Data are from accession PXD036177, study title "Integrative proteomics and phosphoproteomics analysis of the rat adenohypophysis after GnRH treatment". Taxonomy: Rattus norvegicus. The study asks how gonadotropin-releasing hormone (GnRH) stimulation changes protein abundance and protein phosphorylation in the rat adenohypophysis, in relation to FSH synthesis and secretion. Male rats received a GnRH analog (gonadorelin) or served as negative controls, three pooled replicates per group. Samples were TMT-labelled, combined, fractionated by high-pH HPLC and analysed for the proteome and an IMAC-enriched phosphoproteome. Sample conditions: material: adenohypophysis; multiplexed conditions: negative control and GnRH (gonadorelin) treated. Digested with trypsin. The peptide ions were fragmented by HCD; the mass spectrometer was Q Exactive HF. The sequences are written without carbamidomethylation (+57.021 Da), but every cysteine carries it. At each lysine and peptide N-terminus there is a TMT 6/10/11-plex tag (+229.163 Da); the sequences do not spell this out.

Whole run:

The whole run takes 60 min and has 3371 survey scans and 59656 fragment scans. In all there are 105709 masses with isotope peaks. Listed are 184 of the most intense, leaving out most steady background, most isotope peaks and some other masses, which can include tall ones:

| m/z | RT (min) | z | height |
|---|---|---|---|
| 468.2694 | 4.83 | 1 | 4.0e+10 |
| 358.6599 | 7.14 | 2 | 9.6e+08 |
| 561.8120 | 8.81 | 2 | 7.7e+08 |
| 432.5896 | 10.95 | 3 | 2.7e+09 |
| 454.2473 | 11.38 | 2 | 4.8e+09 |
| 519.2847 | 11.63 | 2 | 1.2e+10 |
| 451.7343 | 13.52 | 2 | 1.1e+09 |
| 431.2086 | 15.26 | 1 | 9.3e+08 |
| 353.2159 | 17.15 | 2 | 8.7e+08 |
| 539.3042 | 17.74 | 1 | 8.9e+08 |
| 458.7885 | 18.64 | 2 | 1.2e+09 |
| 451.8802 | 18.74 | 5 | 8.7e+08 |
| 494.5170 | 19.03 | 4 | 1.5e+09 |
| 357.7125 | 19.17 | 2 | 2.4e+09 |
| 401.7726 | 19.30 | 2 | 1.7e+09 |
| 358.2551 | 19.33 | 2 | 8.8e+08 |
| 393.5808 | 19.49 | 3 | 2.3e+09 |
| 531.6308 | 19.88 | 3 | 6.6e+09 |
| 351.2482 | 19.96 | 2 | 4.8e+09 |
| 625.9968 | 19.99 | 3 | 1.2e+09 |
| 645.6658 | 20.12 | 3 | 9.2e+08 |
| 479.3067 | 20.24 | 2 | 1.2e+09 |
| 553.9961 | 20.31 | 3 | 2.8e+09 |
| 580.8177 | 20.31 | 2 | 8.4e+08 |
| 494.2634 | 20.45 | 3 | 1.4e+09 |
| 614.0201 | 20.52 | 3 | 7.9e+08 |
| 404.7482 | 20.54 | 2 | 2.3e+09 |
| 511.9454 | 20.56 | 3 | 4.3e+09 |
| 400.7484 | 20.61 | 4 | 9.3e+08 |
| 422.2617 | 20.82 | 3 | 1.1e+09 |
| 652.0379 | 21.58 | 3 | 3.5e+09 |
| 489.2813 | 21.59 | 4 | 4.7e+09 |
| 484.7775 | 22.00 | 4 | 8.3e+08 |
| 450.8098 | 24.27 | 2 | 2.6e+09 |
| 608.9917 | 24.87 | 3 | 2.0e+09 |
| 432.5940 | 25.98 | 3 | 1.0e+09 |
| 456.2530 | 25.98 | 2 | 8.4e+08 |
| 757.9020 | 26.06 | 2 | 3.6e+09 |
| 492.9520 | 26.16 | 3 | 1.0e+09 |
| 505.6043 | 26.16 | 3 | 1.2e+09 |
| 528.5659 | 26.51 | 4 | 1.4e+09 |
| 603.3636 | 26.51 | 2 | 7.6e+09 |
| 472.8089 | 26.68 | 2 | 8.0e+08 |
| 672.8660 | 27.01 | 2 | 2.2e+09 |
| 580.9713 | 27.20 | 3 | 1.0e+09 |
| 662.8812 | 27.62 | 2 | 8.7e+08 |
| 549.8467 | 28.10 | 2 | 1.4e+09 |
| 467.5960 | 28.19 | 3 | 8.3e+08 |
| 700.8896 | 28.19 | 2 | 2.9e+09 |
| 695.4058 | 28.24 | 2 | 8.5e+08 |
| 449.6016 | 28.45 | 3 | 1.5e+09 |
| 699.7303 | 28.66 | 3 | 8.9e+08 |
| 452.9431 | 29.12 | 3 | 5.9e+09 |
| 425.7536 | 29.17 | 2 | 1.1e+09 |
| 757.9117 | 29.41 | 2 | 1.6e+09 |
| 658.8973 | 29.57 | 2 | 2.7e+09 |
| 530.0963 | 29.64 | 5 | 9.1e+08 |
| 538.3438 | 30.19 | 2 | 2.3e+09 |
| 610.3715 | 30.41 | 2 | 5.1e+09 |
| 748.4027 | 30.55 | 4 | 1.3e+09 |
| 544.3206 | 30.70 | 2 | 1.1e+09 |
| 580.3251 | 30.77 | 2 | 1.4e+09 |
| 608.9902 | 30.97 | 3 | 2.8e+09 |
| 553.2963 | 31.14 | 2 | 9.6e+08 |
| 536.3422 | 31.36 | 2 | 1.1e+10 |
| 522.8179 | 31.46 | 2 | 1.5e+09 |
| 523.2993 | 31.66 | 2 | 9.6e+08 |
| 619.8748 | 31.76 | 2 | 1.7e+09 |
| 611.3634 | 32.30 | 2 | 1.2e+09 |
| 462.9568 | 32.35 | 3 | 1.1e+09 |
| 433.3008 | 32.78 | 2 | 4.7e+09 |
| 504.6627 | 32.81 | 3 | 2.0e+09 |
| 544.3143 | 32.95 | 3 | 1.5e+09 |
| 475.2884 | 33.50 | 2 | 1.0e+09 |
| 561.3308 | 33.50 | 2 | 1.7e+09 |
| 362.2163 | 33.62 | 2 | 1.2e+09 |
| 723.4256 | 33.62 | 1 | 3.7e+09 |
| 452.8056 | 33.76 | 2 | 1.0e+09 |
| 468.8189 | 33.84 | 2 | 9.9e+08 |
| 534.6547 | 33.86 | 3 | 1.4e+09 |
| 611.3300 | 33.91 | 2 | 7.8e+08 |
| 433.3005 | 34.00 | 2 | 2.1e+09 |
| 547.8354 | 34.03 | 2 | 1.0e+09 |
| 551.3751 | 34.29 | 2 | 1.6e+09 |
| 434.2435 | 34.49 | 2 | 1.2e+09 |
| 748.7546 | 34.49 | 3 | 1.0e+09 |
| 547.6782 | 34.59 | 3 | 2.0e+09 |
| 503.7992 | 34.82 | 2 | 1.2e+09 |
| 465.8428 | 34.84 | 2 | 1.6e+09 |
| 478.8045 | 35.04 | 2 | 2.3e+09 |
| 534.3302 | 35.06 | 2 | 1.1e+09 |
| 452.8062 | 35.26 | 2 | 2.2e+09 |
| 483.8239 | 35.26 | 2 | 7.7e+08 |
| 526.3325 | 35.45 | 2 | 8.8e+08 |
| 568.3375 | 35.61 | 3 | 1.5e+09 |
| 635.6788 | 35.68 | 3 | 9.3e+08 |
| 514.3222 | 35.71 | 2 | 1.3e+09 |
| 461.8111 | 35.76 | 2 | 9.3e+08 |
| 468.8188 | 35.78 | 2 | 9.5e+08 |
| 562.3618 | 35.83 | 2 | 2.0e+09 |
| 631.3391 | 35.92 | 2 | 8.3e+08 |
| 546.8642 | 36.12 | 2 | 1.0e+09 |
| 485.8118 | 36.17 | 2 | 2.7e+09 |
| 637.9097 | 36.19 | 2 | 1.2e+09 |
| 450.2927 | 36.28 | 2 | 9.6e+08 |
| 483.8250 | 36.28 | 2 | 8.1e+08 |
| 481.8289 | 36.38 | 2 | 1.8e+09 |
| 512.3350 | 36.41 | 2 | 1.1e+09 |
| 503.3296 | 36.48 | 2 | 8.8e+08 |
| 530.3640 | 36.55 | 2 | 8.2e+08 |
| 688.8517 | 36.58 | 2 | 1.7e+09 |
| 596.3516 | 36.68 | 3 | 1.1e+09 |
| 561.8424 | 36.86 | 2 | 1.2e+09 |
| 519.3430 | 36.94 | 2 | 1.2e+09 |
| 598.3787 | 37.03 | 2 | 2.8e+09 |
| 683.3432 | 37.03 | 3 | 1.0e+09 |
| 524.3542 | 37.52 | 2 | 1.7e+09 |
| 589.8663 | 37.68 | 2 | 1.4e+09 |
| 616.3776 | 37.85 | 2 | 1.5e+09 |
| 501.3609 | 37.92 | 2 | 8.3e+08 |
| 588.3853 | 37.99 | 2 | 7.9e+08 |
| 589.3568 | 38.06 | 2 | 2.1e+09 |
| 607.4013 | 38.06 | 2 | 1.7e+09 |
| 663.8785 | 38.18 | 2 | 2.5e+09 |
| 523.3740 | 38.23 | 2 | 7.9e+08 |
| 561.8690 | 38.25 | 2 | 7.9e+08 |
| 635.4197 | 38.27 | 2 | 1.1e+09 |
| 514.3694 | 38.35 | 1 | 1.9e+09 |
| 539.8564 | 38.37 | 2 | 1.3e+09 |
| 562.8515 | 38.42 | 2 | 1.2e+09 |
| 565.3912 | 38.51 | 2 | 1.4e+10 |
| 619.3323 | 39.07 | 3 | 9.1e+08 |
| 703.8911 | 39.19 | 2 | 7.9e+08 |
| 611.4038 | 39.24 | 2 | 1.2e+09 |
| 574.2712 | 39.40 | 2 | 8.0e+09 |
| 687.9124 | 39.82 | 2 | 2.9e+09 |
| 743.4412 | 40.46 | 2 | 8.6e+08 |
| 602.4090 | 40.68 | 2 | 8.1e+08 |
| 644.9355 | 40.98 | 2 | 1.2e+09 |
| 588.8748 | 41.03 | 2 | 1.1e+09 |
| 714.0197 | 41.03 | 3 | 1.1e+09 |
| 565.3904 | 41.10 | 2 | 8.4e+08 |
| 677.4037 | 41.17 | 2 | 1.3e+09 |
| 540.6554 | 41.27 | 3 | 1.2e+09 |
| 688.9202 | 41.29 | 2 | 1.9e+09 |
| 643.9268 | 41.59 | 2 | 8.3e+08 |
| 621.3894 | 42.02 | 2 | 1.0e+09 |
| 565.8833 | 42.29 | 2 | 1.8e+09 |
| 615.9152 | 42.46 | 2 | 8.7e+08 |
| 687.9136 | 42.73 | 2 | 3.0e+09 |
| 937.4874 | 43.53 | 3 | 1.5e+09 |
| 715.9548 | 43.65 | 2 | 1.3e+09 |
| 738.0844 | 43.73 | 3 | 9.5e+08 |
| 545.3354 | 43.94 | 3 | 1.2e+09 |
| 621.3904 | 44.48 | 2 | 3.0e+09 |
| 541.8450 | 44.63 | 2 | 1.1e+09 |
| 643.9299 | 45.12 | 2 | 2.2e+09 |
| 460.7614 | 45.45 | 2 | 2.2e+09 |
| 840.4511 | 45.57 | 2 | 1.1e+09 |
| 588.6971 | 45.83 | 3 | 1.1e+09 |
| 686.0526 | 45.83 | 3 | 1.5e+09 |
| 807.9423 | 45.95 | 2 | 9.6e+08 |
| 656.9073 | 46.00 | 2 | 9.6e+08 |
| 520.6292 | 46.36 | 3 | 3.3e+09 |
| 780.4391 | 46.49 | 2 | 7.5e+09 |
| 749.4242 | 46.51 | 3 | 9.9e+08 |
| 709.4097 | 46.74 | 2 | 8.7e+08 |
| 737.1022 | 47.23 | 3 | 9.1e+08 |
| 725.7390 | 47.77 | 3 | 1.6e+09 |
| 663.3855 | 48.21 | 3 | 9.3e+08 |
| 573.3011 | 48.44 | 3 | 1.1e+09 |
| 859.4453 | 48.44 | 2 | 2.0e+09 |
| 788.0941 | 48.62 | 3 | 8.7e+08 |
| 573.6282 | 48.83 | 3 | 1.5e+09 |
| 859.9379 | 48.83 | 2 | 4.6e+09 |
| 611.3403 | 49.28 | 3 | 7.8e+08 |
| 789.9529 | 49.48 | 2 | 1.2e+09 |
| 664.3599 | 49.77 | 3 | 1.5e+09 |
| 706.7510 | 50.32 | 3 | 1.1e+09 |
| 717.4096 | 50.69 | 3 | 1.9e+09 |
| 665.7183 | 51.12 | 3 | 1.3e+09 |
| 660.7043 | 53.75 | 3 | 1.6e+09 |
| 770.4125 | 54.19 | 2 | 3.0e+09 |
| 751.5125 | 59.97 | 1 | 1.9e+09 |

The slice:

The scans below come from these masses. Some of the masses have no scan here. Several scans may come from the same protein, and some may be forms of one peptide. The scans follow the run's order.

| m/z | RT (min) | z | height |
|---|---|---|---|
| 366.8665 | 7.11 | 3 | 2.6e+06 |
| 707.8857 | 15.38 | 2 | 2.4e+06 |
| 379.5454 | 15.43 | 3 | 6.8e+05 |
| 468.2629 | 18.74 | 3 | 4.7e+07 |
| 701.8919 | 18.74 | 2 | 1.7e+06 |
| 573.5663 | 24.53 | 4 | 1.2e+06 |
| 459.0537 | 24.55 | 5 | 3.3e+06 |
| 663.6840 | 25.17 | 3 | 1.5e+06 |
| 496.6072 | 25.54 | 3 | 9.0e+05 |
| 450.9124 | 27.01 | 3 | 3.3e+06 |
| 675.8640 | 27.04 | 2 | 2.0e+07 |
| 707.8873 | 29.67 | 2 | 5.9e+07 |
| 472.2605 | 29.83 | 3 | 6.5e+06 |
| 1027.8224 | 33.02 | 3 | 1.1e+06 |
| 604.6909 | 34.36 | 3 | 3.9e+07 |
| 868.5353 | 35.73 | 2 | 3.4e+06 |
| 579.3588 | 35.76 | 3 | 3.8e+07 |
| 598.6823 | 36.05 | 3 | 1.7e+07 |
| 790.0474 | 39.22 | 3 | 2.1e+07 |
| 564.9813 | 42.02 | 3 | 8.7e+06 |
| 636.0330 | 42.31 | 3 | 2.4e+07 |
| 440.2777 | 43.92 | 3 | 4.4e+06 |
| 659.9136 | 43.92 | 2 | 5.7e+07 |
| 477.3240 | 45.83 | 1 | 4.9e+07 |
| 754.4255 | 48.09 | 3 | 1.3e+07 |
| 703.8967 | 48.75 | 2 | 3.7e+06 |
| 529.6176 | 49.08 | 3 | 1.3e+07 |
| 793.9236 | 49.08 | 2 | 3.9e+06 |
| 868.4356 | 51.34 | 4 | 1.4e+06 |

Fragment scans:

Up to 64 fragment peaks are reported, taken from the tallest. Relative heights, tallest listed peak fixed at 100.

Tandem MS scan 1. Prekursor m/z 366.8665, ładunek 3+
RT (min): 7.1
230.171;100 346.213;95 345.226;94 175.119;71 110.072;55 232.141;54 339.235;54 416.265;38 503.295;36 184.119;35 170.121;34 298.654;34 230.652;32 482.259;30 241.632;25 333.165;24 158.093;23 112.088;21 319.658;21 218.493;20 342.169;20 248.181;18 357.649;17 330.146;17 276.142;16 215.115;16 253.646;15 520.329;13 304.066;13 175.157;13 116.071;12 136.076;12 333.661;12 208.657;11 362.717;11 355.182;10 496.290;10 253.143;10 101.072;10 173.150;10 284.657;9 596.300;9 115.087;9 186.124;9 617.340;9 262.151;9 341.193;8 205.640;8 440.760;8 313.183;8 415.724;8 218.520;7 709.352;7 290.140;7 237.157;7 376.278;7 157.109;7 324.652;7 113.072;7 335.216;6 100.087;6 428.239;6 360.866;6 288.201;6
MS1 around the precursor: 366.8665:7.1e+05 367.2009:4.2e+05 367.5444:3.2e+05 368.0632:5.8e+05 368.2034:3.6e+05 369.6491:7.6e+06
Candidates, best first:
  HDNSAIGR [very strong]
From: Rho guanine nucleotide exchange factor 12 (Arhgef12, Q5BMA6)
Annotated peaks: Imm-H = 110.072 | Imm-R-17 = 112.088 | y1-18 = 157.109 | y1-17 = 158.093 | y1 = 175.119 | b1^2 = 184.119 | y2-17 = 215.115 | cleaved tag = 230.171 | y2 = 232.141 | b2^2 = 241.632 | b3-17^2 = 290.140 | b3^2 = 298.654 | b4-18^2 = 333.165 | b4-17^2 = 333.661 | a1 = 339.235 | b4^2 = 342.169 | y3 = 345.226 | parent-18^3 = 360.866 | y4 = 416.265 | b2 = 482.259 | y5 = 503.295 | b3 = 596.300 | y6 = 617.340

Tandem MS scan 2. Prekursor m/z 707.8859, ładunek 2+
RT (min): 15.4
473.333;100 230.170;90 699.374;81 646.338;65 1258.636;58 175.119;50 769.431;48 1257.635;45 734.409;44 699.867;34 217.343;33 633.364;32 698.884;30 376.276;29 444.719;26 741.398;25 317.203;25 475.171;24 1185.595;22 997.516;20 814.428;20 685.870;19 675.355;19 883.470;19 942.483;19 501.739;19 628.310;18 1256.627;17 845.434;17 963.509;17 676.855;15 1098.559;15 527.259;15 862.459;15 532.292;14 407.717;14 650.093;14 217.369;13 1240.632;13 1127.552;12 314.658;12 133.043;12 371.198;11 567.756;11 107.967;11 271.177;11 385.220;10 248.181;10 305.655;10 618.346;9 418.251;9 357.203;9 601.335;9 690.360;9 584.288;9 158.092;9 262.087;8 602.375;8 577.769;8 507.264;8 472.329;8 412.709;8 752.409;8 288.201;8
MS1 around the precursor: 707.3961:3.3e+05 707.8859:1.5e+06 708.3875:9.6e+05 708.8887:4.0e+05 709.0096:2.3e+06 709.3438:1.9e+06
Candidates, best first:
  STNNPAQANLR [very strong]
From: Clusterin (Clu, P05371)
Annotated peaks: y1-17 = 158.092 | y1 = 175.119 | cleaved tag = 230.170 | y2-17 = 271.177 | y2 = 288.201 | b1 = 317.203 | y7^2 = 385.220 | b2 = 418.251 | b3 = 532.292 | y5 = 601.335 | b4 = 646.338 | parent-18^2 = 698.884 | parent-17^2 = 699.374 | y7-17 = 752.409 | y7 = 769.431 | b6 = 814.428 | y8 = 883.470 | b7 = 942.483 | y9 = 997.516 | y10 = 1098.559 | b9 = 1127.552 | b10 = 1240.632

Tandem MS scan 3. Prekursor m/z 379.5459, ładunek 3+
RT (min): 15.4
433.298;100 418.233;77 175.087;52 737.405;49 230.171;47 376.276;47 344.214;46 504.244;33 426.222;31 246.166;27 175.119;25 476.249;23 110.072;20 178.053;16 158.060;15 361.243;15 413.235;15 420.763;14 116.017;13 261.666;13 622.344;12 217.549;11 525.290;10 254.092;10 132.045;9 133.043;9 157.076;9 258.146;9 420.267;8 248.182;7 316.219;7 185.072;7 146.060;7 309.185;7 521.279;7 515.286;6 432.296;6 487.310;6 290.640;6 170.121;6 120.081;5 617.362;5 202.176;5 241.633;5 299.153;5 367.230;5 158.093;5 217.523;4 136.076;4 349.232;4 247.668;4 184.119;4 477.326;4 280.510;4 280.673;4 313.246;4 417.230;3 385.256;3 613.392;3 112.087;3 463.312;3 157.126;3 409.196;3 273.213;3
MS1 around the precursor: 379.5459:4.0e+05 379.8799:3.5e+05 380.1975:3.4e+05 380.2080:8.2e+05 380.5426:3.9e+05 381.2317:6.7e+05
Candidates, best first:
  MGPPVGGHR [very strong]
From: Heterogeneous nuclear ribonucleoprotein L (Hnrnpl, F1LQ48)
Annotated peaks: Imm-H = 110.072 | Imm-R-17 = 112.087 | y1-17 = 158.093 | y1 = 175.119 | cleaved tag = 230.171 | y4-17 = 409.196 | b2 = 418.233 | y4 = 426.222 | b3 = 515.286 | y5 = 525.290 | y6 = 622.344

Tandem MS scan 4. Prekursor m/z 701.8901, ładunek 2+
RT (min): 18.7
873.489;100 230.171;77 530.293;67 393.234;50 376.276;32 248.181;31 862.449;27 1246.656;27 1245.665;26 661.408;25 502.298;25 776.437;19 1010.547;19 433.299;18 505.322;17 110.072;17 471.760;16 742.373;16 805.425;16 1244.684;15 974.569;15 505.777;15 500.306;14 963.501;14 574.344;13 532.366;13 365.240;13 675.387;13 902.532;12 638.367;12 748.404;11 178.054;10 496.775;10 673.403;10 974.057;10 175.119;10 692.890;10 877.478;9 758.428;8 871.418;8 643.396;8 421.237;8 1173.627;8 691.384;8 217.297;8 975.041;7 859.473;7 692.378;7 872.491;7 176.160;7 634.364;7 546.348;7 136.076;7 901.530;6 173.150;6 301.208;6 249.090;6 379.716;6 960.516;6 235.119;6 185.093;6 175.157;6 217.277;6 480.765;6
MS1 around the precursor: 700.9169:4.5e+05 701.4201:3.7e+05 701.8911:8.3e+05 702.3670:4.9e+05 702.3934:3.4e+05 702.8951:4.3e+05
Candidates, best first:
  YHPDEVGK [very strong]
From: Arsenite-resistance protein 2 (Srrt, A0A8I6AM26)
Annotated peaks: Imm-H = 110.072 | Imm-Y = 136.076 | cleaved tag = 230.171 | int. HP = 235.119 | a1 = 365.240 | y1 = 376.276 | y5-18^2 = 379.716 | b1 = 393.234 | y2 = 433.299 | y7-18^2 = 496.775 | a2 = 502.298 | y7^2 = 505.777 | b2 = 530.293 | y3 = 532.366 | y4-18 = 643.396 | y4 = 661.408 | parent-18^2 = 692.890 | b4 = 742.373 | y5-18 = 758.428 | y5 = 776.437 | b5 = 871.418 | y6 = 873.489 | y7 = 1010.547

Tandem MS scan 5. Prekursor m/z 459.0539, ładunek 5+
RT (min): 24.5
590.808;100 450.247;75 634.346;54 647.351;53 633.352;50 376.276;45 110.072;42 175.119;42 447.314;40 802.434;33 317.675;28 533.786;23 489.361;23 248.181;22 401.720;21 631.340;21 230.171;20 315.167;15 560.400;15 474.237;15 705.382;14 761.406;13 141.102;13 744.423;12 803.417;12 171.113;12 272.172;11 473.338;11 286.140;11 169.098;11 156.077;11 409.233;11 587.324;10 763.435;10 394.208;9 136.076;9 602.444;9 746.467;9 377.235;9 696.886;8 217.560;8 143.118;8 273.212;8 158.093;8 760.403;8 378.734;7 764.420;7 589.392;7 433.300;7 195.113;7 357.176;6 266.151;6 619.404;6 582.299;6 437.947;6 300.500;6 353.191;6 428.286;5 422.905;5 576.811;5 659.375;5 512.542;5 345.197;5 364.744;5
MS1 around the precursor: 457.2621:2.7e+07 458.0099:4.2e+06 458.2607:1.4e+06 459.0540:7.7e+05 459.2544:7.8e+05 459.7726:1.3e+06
Candidates, best first:
  FPSHRPDNLVPPAPQHPR [very strong]
From: Thrombospondin type-1 domain-containing protein 4 (Thsd4, A0A8I6AN95)
Annotated peaks: Imm-H = 110.072 | int. PA-28 = 141.102 | y1-17 = 158.093 | int. PA = 169.098 | y1 = 175.119 | int. PP = 195.113 | cleaved tag = 230.171 | int. PPA = 266.151 | y2 = 272.172 | y8^3 = 300.500 | y5^2 = 317.675 | y6^2 = 353.191 | b1 = 377.235 | b8^3 = 394.208 | y7^2 = 401.720 | y3 = 409.233 | y8^2 = 450.247 | b7^2 = 533.786 | b8-17^2 = 582.299 | b8^2 = 590.808 | y5 = 634.346 | b9^2 = 647.351 | b10^2 = 696.886 | y6 = 705.382 | parent^3 = 764.420 | y7 = 802.434

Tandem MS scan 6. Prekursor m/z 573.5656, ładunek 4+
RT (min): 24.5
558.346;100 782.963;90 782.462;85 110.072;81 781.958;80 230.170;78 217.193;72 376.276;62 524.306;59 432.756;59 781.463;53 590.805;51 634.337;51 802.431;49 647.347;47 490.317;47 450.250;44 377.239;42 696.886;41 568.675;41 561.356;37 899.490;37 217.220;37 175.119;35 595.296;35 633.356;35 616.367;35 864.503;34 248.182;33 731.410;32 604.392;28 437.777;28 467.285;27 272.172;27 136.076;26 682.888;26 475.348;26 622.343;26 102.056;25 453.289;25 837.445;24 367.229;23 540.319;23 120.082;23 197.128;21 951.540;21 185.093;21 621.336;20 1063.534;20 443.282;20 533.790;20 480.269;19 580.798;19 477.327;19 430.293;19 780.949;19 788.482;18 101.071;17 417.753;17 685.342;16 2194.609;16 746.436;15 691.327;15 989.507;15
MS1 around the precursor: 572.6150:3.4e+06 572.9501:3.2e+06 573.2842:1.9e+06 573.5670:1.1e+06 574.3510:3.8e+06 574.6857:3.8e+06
The same neutral mass as scan 5, at another charge and at about the same time. Recurring here: that scan's b8^2, b9^2, b10^2, y1, y2, y5, y7 and y8^2.
Candidates, best first:
  FPSHRPDNLVPPAPQHPR [very strong]
From: Thrombospondin type-1 domain-containing protein 4 (Thsd4, A0A8I6AN95)
Annotated peaks: Imm-Q = 101.071 | Imm-H = 110.072 | Imm-F = 120.082 | y1 = 175.119 | cleaved tag = 230.170 | y2 = 272.172 | b1 = 377.239 | y8^2 = 450.250 | b7^2 = 533.790 | b8^2 = 590.805 | y5 = 634.337 | b9^2 = 647.347 | b10^2 = 696.886 | y7 = 802.431 | b5-17 = 837.445 | y8 = 899.490 | b6 = 951.540

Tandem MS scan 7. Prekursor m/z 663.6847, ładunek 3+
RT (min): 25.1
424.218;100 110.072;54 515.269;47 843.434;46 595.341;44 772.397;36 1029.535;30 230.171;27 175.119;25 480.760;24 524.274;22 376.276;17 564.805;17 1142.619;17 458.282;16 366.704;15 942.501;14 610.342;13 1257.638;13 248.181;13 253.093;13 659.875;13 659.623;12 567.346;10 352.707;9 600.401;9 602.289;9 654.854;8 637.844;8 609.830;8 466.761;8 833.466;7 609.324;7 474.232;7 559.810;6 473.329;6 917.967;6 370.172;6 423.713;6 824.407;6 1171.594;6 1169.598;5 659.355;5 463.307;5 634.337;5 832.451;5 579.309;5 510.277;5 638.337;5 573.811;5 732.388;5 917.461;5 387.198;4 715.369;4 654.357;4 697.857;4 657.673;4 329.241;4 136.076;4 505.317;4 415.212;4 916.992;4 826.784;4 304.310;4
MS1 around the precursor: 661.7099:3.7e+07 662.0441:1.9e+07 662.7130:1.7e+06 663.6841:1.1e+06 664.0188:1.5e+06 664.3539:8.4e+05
Candidates, best first:
  VEHHDLSVAGLQSPDR [very strong]
From: Rho guanine nucleotide exchange factor 12 (Arhgef12, Q5BMA6)
Annotated peaks: Imm-H = 110.072 | y1 = 175.119 | cleaved tag = 230.171 | int. HD = 253.093 | b1 = 329.241 | b4^2 = 366.704 | y3-17 = 370.172 | y3 = 387.198 | b5-18^2 = 415.212 | b5^2 = 424.218 | b2 = 458.282 | y4 = 474.232 | b6^2 = 480.760 | y10^2 = 515.269 | b7^2 = 524.274 | b8-18^2 = 564.805 | a3 = 567.346 | b8^2 = 573.811 | b3 = 595.341 | y5 = 602.289 | b9^2 = 609.324 | b9^2 iso1 = 609.830 | b10^2 = 637.844 | parent-18^3 = 657.673 | y13^2 = 697.857 | y6 = 715.369 | y7 = 772.397 | y8 = 843.434 | y9 = 942.501 | y10 = 1029.535 | y11 = 1142.619 | y12 = 1257.638

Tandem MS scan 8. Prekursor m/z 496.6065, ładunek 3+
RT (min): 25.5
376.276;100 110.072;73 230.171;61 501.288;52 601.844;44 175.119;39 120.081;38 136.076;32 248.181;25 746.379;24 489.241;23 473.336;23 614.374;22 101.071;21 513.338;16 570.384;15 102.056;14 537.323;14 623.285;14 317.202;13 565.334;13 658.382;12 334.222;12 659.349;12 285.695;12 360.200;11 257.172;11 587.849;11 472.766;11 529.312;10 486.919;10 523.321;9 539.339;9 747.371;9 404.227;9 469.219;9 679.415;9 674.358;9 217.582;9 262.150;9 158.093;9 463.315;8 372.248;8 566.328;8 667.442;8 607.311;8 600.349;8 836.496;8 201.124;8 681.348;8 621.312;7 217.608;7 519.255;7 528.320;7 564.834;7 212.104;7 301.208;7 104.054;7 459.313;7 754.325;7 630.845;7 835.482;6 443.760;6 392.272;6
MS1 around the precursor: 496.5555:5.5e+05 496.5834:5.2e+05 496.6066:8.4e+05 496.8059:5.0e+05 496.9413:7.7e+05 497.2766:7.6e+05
Candidates, best first:
  AAELQSGIEANR [very strong]
From: Centrosomal protein of 57 kDa (Cep57, B4F7A7)
Annotated peaks: Imm-Q = 101.071 | Imm-E = 102.056 | y1-17 = 158.093 | y1 = 175.119 | cleaved tag = 230.171 | b1 = 301.208 | y3 = 360.200 | b2 = 372.248 | y4 = 489.241 | b3 = 501.288 | b4 = 614.374 | y6 = 659.349 | y7 = 746.379

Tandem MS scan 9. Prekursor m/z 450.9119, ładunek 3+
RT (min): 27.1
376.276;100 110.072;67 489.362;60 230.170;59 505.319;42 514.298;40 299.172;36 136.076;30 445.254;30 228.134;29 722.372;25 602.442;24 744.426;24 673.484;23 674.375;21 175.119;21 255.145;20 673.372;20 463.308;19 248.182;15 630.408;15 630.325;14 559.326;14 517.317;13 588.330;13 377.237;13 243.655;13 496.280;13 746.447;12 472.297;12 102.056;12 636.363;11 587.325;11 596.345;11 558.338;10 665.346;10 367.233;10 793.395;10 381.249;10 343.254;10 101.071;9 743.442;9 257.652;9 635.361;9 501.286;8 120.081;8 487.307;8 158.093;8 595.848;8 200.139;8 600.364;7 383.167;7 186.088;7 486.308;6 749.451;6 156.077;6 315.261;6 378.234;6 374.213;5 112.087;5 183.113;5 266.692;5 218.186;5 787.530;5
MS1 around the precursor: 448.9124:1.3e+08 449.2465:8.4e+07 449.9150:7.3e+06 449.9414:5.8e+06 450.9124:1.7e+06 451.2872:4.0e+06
Candidates, best first:
  EAAEYIAQAR [strong]
From: Peroxisomal biogenesis factor 3 (Pex3, Q9JJK4)
Annotated peaks: Imm-Q = 101.071 | Imm-E = 102.056 | Imm-R-17 = 112.087 | Imm-Y = 136.076 | y1-17 = 158.093 | y1 = 175.119 | cleaved tag = 230.170 | y3 = 374.213 | y4 = 445.254 | b3 = 501.286 | y5 = 558.338 | b4 = 630.325 | b5 = 793.395

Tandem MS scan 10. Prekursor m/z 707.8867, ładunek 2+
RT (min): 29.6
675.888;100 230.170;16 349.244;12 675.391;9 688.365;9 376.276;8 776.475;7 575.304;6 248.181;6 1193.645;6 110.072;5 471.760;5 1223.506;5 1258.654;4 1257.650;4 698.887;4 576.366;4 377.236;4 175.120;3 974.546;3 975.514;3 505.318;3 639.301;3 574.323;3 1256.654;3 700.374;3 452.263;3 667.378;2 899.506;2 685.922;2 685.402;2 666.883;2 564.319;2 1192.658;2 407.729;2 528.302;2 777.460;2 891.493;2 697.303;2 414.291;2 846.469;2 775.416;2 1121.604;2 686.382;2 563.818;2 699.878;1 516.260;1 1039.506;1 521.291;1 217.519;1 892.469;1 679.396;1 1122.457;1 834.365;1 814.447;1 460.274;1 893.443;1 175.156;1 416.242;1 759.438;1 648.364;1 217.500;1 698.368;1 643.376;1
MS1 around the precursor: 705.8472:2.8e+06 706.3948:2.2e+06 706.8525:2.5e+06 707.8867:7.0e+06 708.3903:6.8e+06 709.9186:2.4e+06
Candidates, best first:
  FM(+15.99)DTVAEK [very strong]
From: Clusterin (Clu, P05371)
Annotated peaks: cleaved tag = 230.170 | a1 = 349.244 | y1 = 376.276 | b1 = 377.236 | b2-64 = 460.274 | y2 = 505.318 | b3-64 = 575.304 | y3 = 576.366 | b3 = 639.301 | parent-64^2 = 675.888 | parent-18^2 = 698.887 | y5-17 = 759.438 | b5-64 = 775.416 | y5 = 776.475 | y6 = 891.493 | b7 = 1039.506

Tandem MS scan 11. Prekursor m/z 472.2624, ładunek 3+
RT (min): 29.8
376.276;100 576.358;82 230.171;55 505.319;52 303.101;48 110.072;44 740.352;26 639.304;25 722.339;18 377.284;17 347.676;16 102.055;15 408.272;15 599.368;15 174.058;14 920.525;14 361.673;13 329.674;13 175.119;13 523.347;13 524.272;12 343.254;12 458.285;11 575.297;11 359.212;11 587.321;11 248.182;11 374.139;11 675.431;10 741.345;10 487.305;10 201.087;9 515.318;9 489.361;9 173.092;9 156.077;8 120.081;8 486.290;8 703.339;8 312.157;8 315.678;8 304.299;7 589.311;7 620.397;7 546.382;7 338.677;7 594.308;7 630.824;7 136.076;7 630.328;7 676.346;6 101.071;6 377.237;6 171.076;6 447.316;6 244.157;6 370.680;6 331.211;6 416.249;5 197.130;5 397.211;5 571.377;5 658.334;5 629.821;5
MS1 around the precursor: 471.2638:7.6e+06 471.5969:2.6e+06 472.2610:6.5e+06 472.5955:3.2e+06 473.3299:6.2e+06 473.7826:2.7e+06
The same neutral mass as scan 10, at another charge and at about the same time. Shared peaks include that scan's b1, b3, y1, y2 and y3.
Candidates, best first:
  FM(+15.99)DTVAEK [very strong]
From: Clusterin (Clu, P05371)
Annotated peaks: Imm-E = 102.055 | Imm-F = 120.081 | cleaved tag = 230.171 | y2-18^2 = 244.157 | y1 = 376.276 | b1 = 377.237 | y2-18 = 487.305 | y2 = 505.319 | b2 = 524.272 | y3 = 576.358 | b3 = 639.304 | y4 = 675.431 | b4-18 = 722.339 | b4 = 740.352

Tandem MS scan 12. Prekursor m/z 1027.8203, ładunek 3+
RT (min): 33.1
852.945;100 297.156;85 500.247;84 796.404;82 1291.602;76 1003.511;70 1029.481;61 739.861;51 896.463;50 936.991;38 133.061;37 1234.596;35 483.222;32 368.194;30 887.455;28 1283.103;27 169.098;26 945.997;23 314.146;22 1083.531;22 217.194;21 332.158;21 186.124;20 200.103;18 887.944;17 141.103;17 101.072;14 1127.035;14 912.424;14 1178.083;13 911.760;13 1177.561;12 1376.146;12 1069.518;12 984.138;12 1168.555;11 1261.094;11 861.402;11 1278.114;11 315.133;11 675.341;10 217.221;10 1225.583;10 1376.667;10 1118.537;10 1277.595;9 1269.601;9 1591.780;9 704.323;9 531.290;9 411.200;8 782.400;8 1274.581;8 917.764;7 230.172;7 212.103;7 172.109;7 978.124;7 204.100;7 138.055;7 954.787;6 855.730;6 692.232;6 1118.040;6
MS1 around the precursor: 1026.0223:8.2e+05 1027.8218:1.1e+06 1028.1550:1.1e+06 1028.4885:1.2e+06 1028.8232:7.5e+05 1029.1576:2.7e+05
Candidates, best first:
  GQCEKCQEILSVDCSTNNPAQAN [very strong]
From: Clusterin (Clu, P05371)
Annotated peaks: Imm-Q = 101.072 | y1 = 133.061 | int. PA-28 = 141.103 | int. PA = 169.098 | int. AQ-28 = 172.109 | int. AQ = 200.103 | y2 = 204.100 | int. NP = 212.103 | cleaved tag = 230.172 | int. PAQ = 297.156 | y3-18 = 314.146 | y3-17 = 315.133 | y3 = 332.158 | int. PAQA = 368.194 | int. NPAQ = 411.200 | y5-17 = 483.222 | y5 = 500.247 | b5^2 = 531.290 | b7^2 = 675.341 | b4 = 704.323 | b8^2 = 739.861 | b9^2 = 796.404 | b10^2 = 852.945 | b11-18^2 = 887.455 | b11-17^2 = 887.944 | b11^2 = 896.463 | b12-18^2 = 936.991 | b12^2 = 945.997 | b13^2 = 1003.511 | b14^2 = 1083.531 | b15-18^2 = 1118.040 | b15-17^2 = 1118.537 | b15^2 = 1127.035 | b16-18^2 = 1168.555 | b16^2 = 1177.561 | b17-18^2 = 1225.583 | b17^2 = 1234.596 | b18-17^2 = 1283.103 | b18^2 = 1291.602 | b9 = 1591.780

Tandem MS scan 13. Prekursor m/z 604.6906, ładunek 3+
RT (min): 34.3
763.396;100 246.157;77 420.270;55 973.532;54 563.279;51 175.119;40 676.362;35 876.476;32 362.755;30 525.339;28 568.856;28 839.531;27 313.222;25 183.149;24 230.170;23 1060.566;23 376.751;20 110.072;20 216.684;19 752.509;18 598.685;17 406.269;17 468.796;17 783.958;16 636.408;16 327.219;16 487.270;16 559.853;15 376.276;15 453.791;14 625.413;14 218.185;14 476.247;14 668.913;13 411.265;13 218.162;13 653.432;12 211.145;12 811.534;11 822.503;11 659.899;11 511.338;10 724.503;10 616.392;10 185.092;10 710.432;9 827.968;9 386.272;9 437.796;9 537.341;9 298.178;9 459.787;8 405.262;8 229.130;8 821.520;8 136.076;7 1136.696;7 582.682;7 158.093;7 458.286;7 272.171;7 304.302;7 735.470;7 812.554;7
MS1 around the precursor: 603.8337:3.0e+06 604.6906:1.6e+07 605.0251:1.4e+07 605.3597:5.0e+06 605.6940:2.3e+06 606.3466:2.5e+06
Candidates, best first:
  RPAVVSPLSLSTEAR [very strong]
From: CREB-regulated transcription coactivator 1 (Crtc1, Q157S1)
Annotated peaks: y1-17 = 158.093 | y1 = 175.119 | int. PL-28 = 183.149 | int. SP = 185.092 | int. PL = 211.145 | y2-17 = 229.130 | cleaved tag = 230.170 | y2 = 246.157 | int. SPL = 298.178 | b4^2 = 327.219 | b5^2 = 376.751 | b1 = 386.272 | b6-18^2 = 411.265 | b6^2 = 420.270 | b7-18^2 = 459.787 | b7^2 = 468.796 | y4 = 476.247 | y9^2 = 487.270 | b8^2 = 525.339 | b3-17 = 537.341 | b9-18^2 = 559.853 | y5 = 563.279 | b9^2 = 568.856 | parent-18^3 = 598.685 | b10-18^2 = 616.392 | b4-17 = 636.408 | b4 = 653.432 | b11^2 = 668.913 | y6 = 676.362 | b12-18^2 = 710.432 | b5-17 = 735.470 | y7 = 763.396 | b13^2 = 783.958 | a6 = 811.534 | b6-18 = 821.520 | b6-17 = 822.503 | b6 = 839.531 | y8 = 876.476 | y9 = 973.532 | y10 = 1060.566 | b9 = 1136.696

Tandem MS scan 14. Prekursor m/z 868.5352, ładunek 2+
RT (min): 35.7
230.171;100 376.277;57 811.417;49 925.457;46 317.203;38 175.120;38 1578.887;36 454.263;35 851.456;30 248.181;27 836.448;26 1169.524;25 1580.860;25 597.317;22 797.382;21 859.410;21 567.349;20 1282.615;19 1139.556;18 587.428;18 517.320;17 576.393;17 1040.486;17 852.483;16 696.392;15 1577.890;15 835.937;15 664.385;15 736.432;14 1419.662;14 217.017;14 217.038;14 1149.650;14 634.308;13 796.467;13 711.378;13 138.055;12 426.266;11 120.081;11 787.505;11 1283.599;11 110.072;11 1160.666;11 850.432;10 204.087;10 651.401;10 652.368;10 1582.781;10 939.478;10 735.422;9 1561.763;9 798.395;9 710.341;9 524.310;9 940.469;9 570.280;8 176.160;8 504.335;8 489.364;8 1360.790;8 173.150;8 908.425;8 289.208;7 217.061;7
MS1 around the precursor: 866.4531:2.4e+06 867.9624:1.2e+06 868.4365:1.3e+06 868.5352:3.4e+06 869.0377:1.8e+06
Candidates, best first:
  KAEIMESIK [strong]
From: Structural maintenance of chromosomes protein 1A (Smc1a, Q9Z1M9)
Annotated peaks: cleaved tag = 230.171 | y1 = 376.277 | y2 = 489.364 | y3 = 576.393 | b1 = 587.428 | b3 = 787.505 | y8 = 1149.650 | b6 = 1160.666 | b8 = 1360.790

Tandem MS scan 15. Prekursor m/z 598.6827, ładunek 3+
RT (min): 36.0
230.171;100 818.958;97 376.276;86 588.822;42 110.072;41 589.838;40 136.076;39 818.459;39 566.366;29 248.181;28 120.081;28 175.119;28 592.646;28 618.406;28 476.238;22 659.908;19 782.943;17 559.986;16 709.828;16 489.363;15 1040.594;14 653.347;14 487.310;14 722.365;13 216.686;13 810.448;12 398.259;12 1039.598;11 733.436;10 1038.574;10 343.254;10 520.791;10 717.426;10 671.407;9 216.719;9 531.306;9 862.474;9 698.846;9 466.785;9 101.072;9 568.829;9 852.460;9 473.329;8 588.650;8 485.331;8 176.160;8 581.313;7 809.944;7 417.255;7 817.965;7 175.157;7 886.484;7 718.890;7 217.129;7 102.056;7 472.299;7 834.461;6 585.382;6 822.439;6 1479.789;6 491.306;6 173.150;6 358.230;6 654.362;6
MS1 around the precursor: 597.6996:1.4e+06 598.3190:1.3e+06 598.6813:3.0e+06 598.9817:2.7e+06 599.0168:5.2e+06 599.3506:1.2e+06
Candidates, best first:
  MDKVEDELK [very strong]
From: Structural maintenance of chromosomes protein 1A (Smc1a, Q9Z1M9)
Annotated peaks: Imm-E = 102.056 | cleaved tag = 230.171 | y1 = 376.276 | b3^2 = 417.255 | b4^2 = 466.785 | b2 = 476.238 | y2 = 489.363 | b5^2 = 531.306 | b6^2 = 588.822 | y3 = 618.406 | b7^2 = 653.347 | y7^2 = 659.908 | y8^2 = 717.426 | y4 = 733.436 | y5 = 862.474

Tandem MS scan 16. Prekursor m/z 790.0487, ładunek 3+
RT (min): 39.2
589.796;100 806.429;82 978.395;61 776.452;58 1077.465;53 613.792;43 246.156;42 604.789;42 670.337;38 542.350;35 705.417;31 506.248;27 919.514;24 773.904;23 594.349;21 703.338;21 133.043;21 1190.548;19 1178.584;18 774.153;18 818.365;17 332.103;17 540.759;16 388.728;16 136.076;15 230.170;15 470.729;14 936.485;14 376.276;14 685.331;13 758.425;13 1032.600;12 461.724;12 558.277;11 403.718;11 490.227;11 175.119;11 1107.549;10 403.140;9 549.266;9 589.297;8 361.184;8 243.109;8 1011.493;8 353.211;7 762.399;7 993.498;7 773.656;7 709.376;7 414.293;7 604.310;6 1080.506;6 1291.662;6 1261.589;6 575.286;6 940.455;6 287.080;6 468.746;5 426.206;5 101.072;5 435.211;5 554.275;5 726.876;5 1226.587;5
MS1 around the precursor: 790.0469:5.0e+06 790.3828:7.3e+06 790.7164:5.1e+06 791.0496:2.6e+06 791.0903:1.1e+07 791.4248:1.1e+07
Candidates, best first:
  ALQYACGNALVCDNVEDAR [very strong]
From: Structural maintenance of chromosomes protein 1A (Smc1a, Q9Z1M9)
Annotated peaks: Imm-Q = 101.072 | Imm-C(cam) = 133.043 | Imm-Y = 136.076 | y1 = 175.119 | cleaved tag = 230.170 | int. GNA = 243.109 | y2 = 246.156 | int. CGN = 332.103 | y3 = 361.184 | int. ACGN = 403.140 | b2 = 414.293 | y4 = 490.227 | b3 = 542.350 | y5 = 589.297 | y6-18 = 685.331 | y6 = 703.338 | b4 = 705.417 | b5 = 776.452 | y7 = 818.365 | b6 = 936.485 | y8 = 978.395 | b7 = 993.498 | y9 = 1077.465 | b8 = 1107.549 | b9 = 1178.584 | y10 = 1190.548 | y11 = 1261.589 | b10 = 1291.662

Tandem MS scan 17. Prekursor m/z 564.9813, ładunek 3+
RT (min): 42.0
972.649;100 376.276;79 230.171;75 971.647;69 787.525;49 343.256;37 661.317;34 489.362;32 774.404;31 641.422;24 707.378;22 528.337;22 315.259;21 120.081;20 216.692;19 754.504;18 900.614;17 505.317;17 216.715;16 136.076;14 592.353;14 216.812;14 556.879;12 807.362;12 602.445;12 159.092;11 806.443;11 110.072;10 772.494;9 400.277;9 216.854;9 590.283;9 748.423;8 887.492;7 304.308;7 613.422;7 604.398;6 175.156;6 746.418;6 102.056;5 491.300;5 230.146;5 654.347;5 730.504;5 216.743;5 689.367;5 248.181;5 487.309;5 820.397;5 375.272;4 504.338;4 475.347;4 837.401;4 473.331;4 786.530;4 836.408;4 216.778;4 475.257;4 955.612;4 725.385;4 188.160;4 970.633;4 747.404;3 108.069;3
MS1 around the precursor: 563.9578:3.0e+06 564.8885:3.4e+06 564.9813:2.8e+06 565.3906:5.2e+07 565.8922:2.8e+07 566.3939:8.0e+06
Candidates, best first:
  NMDAIIVDSEK [very strong]
From: Structural maintenance of chromosomes protein 1A (Smc1a, Q9Z1M9)
Annotated peaks: Imm-E = 102.056 | cleaved tag = 230.171 | y1 = 376.276 | b2 = 475.257 | y2-18 = 487.309 | y2 = 505.317 | b3 = 590.283 | y3 = 592.353 | b4 = 661.317 | y4-18 = 689.367 | y4 = 707.378 | b5 = 774.404 | y5 = 806.443 | b6 = 887.492

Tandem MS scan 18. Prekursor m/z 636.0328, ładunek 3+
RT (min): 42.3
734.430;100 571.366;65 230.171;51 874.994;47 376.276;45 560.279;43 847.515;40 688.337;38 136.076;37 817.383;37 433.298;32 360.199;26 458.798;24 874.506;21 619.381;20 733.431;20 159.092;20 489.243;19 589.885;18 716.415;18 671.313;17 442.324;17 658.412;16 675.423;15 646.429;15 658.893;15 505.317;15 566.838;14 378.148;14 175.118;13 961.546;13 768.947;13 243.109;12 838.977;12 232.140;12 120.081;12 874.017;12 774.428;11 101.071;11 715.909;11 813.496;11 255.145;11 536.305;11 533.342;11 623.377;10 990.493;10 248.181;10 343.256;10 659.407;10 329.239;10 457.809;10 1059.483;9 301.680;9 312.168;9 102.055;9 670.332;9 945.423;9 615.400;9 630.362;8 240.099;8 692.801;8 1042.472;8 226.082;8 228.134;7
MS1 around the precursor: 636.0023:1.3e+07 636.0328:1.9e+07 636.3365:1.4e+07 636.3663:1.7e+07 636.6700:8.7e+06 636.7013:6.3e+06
Candidates, best first:
  SKLESELANFGPR [very strong]
From: Structural maintenance of chromosomes protein 1A (Smc1a, Q9Z1M9)
Annotated peaks: Imm-E = 102.055 | Imm-F = 120.081 | y1 = 175.118 | cleaved tag = 230.171 | y2-17 = 255.145 | y3-17 = 312.168 | b4^2 = 458.798 | y10^2 = 560.279 | b6^2 = 566.838 | b7^2 = 623.377 | parent-17^3 = 630.362 | b8^2 = 658.893 | b9^2 = 715.909 | b9^2 iso1 = 716.415 | y7 = 774.428 | y9 = 990.493

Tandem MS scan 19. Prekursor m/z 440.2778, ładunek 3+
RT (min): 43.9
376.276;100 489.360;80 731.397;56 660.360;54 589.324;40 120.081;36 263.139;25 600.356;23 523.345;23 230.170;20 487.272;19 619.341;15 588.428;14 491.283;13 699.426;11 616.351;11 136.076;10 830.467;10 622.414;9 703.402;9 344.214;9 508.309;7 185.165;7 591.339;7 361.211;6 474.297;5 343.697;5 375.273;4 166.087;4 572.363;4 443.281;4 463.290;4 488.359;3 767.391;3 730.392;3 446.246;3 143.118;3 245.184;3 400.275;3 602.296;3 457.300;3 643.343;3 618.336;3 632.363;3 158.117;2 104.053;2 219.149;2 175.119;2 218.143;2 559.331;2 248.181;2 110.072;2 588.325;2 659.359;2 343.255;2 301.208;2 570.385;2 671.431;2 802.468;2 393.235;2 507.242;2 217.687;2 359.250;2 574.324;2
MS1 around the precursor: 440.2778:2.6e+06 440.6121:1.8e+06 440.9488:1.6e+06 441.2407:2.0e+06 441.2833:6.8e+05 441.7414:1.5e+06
Candidates, best first:
  MLDAAVIK [very strong]
From: Arsenite-resistance protein 2 (Srrt, A0A8I6AM26)
Annotated peaks: Imm-M = 104.053 | cleaved tag = 230.170 | y2^2 = 245.184 | y1-17 = 359.250 | b1 = 361.211 | y1 = 376.276 | b2 = 474.297 | y2 = 489.360 | y3 = 588.428 | b3 = 589.324 | a4 = 632.363 | b4 = 660.360 | a5 = 703.402 | b5 = 731.397 | a6 = 802.468 | b6 = 830.467

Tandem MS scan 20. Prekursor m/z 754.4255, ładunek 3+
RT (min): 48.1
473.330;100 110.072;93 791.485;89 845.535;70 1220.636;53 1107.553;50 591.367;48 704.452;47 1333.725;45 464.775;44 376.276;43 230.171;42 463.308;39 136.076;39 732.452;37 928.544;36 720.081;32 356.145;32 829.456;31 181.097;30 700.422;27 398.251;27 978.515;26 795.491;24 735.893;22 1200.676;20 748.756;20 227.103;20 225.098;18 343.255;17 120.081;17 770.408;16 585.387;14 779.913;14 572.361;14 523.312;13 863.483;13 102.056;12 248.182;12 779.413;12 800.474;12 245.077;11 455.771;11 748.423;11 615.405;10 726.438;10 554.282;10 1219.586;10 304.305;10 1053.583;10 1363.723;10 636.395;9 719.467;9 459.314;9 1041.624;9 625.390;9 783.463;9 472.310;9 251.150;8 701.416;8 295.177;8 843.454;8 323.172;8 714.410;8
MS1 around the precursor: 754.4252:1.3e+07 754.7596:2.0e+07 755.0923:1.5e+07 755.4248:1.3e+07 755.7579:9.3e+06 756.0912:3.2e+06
Candidates, best first:
  LTQQYN(+0.98)ELLHSLQSK [very strong]
From: Clusterin (Clu, P05371)
Annotated peaks: Imm-E = 102.056 | Imm-H = 110.072 | Imm-Y = 136.076 | int. HS = 225.098 | cleaved tag = 230.171 | int. N(+0.98)E = 245.077 | int. LH = 251.150 | b1 = 343.255 | y1 = 376.276 | y6-18^2 = 455.771 | y2 = 463.308 | y6^2 = 464.775 | b3 = 572.361 | y3 = 591.367 | b4 = 700.422 | y4 = 704.452 | b10^2 = 735.893 | parent-18^3 = 748.423 | parent-18^3 iso1 = 748.756 | b11-18^2 = 770.408 | b11^2 = 779.413 | b11^2 iso1 = 779.913 | y5 = 791.485 | b5 = 863.483 | y6 = 928.544 | b6 = 978.515 | y7 = 1041.624 | b7 = 1107.553 | b8 = 1220.636 | b9 = 1333.725

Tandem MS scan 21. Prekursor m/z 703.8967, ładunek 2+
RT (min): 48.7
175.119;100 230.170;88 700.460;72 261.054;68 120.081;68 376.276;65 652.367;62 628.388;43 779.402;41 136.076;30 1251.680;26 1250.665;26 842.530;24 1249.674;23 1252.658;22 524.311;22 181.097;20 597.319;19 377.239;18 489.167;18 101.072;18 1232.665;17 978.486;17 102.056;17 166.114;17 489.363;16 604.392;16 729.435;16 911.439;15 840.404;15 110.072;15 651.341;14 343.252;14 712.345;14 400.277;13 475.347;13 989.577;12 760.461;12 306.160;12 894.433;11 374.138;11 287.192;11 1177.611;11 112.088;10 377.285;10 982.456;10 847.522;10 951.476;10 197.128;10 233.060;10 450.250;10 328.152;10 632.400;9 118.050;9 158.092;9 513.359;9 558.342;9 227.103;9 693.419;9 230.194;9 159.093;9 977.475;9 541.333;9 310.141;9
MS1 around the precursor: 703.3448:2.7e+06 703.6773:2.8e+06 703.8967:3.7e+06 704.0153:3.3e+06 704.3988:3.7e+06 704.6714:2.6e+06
Candidates, best first:
  GIIDTLFQDR [very strong]
From: Clusterin (Clu, P05371)
Annotated peaks: Imm-Q = 101.072 | Imm-R-17 = 112.088 | Imm-F = 120.081 | y1-17 = 158.092 | y1 = 175.119 | cleaved tag = 230.170 | b1 = 287.192 | b2 = 400.277 | b3 = 513.359 | b4 = 628.388 | b5 = 729.435 | y6 = 779.402 | y7 = 894.433 | b7 = 989.577 | b9 = 1232.665

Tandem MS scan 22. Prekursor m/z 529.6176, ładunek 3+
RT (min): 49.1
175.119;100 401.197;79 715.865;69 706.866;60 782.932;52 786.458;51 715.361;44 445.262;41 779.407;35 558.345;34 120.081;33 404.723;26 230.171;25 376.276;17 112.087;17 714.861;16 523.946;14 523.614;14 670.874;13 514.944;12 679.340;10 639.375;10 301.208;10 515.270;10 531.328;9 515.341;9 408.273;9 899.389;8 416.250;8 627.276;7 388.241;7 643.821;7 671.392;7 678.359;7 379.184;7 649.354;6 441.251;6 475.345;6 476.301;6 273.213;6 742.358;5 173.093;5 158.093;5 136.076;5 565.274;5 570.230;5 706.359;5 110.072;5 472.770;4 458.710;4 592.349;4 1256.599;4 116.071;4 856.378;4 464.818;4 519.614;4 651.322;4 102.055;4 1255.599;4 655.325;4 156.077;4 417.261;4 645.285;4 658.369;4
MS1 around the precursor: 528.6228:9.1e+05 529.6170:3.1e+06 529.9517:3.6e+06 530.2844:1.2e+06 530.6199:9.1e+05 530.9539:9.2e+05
Candidates, best first:
  ASGIIDTLFQDR and a sodium ion in place of a proton (+21.982 Da), position not fixed by the fragments [strong]
From: Clusterin (Clu, P05371)
Annotated peaks: Imm-R-17 = 112.087 | Imm-F = 120.081 | y1-17 = 158.093 | y1 = 175.119 | cleaved tag = 230.171 | a1 = 273.213 | b1 = 301.208 | b2 = 388.241 | b3 = 445.262 | y7^2 = 458.710 | parent-18^3 = 523.614 | parent-17^3 = 523.946 | b4 = 558.345 | y4 = 565.274 | y11^2 = 643.821 | y5 = 678.359 | y6 = 779.407 | y7-17 = 899.389

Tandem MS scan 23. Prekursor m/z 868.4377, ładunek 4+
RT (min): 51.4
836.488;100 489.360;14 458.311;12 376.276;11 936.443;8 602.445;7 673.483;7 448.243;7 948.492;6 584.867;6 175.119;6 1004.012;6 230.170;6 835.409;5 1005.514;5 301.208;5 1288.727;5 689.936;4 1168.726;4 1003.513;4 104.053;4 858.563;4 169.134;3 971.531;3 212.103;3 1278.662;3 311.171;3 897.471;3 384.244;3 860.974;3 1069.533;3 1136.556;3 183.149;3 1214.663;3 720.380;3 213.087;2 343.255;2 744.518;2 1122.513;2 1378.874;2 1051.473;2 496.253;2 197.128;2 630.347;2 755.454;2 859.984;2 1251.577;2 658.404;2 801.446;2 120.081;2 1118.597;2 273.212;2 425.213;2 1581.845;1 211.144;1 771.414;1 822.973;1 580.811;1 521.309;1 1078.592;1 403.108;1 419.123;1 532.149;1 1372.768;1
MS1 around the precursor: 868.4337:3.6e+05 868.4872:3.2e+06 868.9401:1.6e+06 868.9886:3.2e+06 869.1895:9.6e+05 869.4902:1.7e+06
Candidates, best first:
  IDPLTLDGLHM(+15.99)LNDPDMVLADPATEDTFR [strong]
From: CREB-regulated transcription coactivator 1 (Crtc1, Q157S1)
Annotated peaks: Imm-M = 104.053 | Imm-F = 120.081 | y1 = 175.119 | cleaved tag = 230.170 | b1 = 343.255 | b14^2 = 897.471 | y8 = 936.443 | b16^2 = 1003.513 | b16^2 iso1 = 1004.012 | y9 = 1051.473 | y10 = 1122.513

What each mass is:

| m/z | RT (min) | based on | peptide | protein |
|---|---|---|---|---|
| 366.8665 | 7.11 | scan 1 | HDNSAIGR | Arhgef12 |
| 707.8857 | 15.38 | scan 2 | STNNPAQANLR | Clu |
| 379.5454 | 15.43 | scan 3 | MGPPVGGHR | Hnrnpl |
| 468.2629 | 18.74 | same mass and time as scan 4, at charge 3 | YHPDEVGK | Srrt |
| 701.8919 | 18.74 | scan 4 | YHPDEVGK | Srrt |
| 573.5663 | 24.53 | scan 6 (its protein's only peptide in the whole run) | FPSHRPDNLVPPAPQHPR | Thsd4 (rests on one peptide) |
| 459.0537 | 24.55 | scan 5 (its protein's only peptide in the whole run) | FPSHRPDNLVPPAPQHPR | Thsd4 (rests on one peptide) |
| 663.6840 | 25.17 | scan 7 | VEHHDLSVAGLQSPDR | Arhgef12 |
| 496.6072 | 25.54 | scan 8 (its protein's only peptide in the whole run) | AAELQSGIEANR | Cep57 (rests on one peptide) |
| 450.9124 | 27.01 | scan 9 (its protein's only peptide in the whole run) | EAAEYIAQAR | Pex3 (rests on one peptide) |
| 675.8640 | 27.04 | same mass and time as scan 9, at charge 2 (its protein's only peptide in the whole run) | EAAEYIAQAR | Pex3 (rests on one peptide) |
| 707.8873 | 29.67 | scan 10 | FM(+15.99)DTVAEK | Clu |
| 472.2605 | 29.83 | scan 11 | FM(+15.99)DTVAEK | Clu |
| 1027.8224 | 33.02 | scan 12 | GQCEKCQEILSVDCSTNNPAQAN | Clu |
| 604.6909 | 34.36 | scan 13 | RPAVVSPLSLSTEAR | Crtc1 |
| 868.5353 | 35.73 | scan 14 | KAEIMESIK | Smc1a |
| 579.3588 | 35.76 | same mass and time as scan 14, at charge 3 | KAEIMESIK | Smc1a |
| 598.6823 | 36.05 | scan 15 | MDKVEDELK | Smc1a |
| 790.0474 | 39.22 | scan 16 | ALQYACGNALVCDNVEDAR | Smc1a |
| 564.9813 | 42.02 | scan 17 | NMDAIIVDSEK | Smc1a |
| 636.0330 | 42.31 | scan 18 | SKLESELANFGPR | Smc1a |
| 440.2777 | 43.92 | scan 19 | MLDAAVIK | Srrt |
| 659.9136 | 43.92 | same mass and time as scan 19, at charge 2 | MLDAAVIK | Srrt |
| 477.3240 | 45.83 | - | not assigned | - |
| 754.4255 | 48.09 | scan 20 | LTQQYN(+0.98)ELLHSLQSK | Clu |
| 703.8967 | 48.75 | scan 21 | GIIDTLFQDR | Clu |
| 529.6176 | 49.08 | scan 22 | ASGIIDTLFQDR, carrying a sodium ion in place of a proton (+21.982 Da) at an undetermined site | Clu |
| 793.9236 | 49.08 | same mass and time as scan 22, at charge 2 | ASGIIDTLFQDR and a sodium ion in place of a proton (+21.982 Da), position not fixed by the fragments | Clu |
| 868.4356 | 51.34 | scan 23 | IDPLTLDGLHM(+15.99)LNDPDMVLADPATEDTFR | Crtc1 |

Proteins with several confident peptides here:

- Scans 1 and 7: 2 peptides of Rho guanine nucleotide exchange factor 12 (Arhgef12, Q5BMA6). These scans cover residues 610-617 and 1164-1179 of its 1546 residues.
- Scans 2, 10, 11, 12, 20, 21 and 22: 6 peptides of Clusterin (Clu, P05371). These scans cover residues 182-193, 299-323, 336-350 and 428-435 of its 447 residues.
- Scans 4 and 19: 2 peptides of Arsenite-resistance protein 2 (Srrt, A0A8I6AM26). These scans cover residues 201-208 and 249-256 of its 874 residues.
- Scans 13 and 23: 2 peptides of CREB-regulated transcription coactivator 1 (Crtc1, Q157S1). These scans cover residues 303-317 and 598-626 of its 630 residues.
- Scans 14, 15, 16, 17 and 18: 5 peptides of Structural maintenance of chromosomes protein 1A (Smc1a, Q9Z1M9). These scans cover residues 256-264, 500-508, 541-551, 608-626 and 735-747 of its 1233 residues.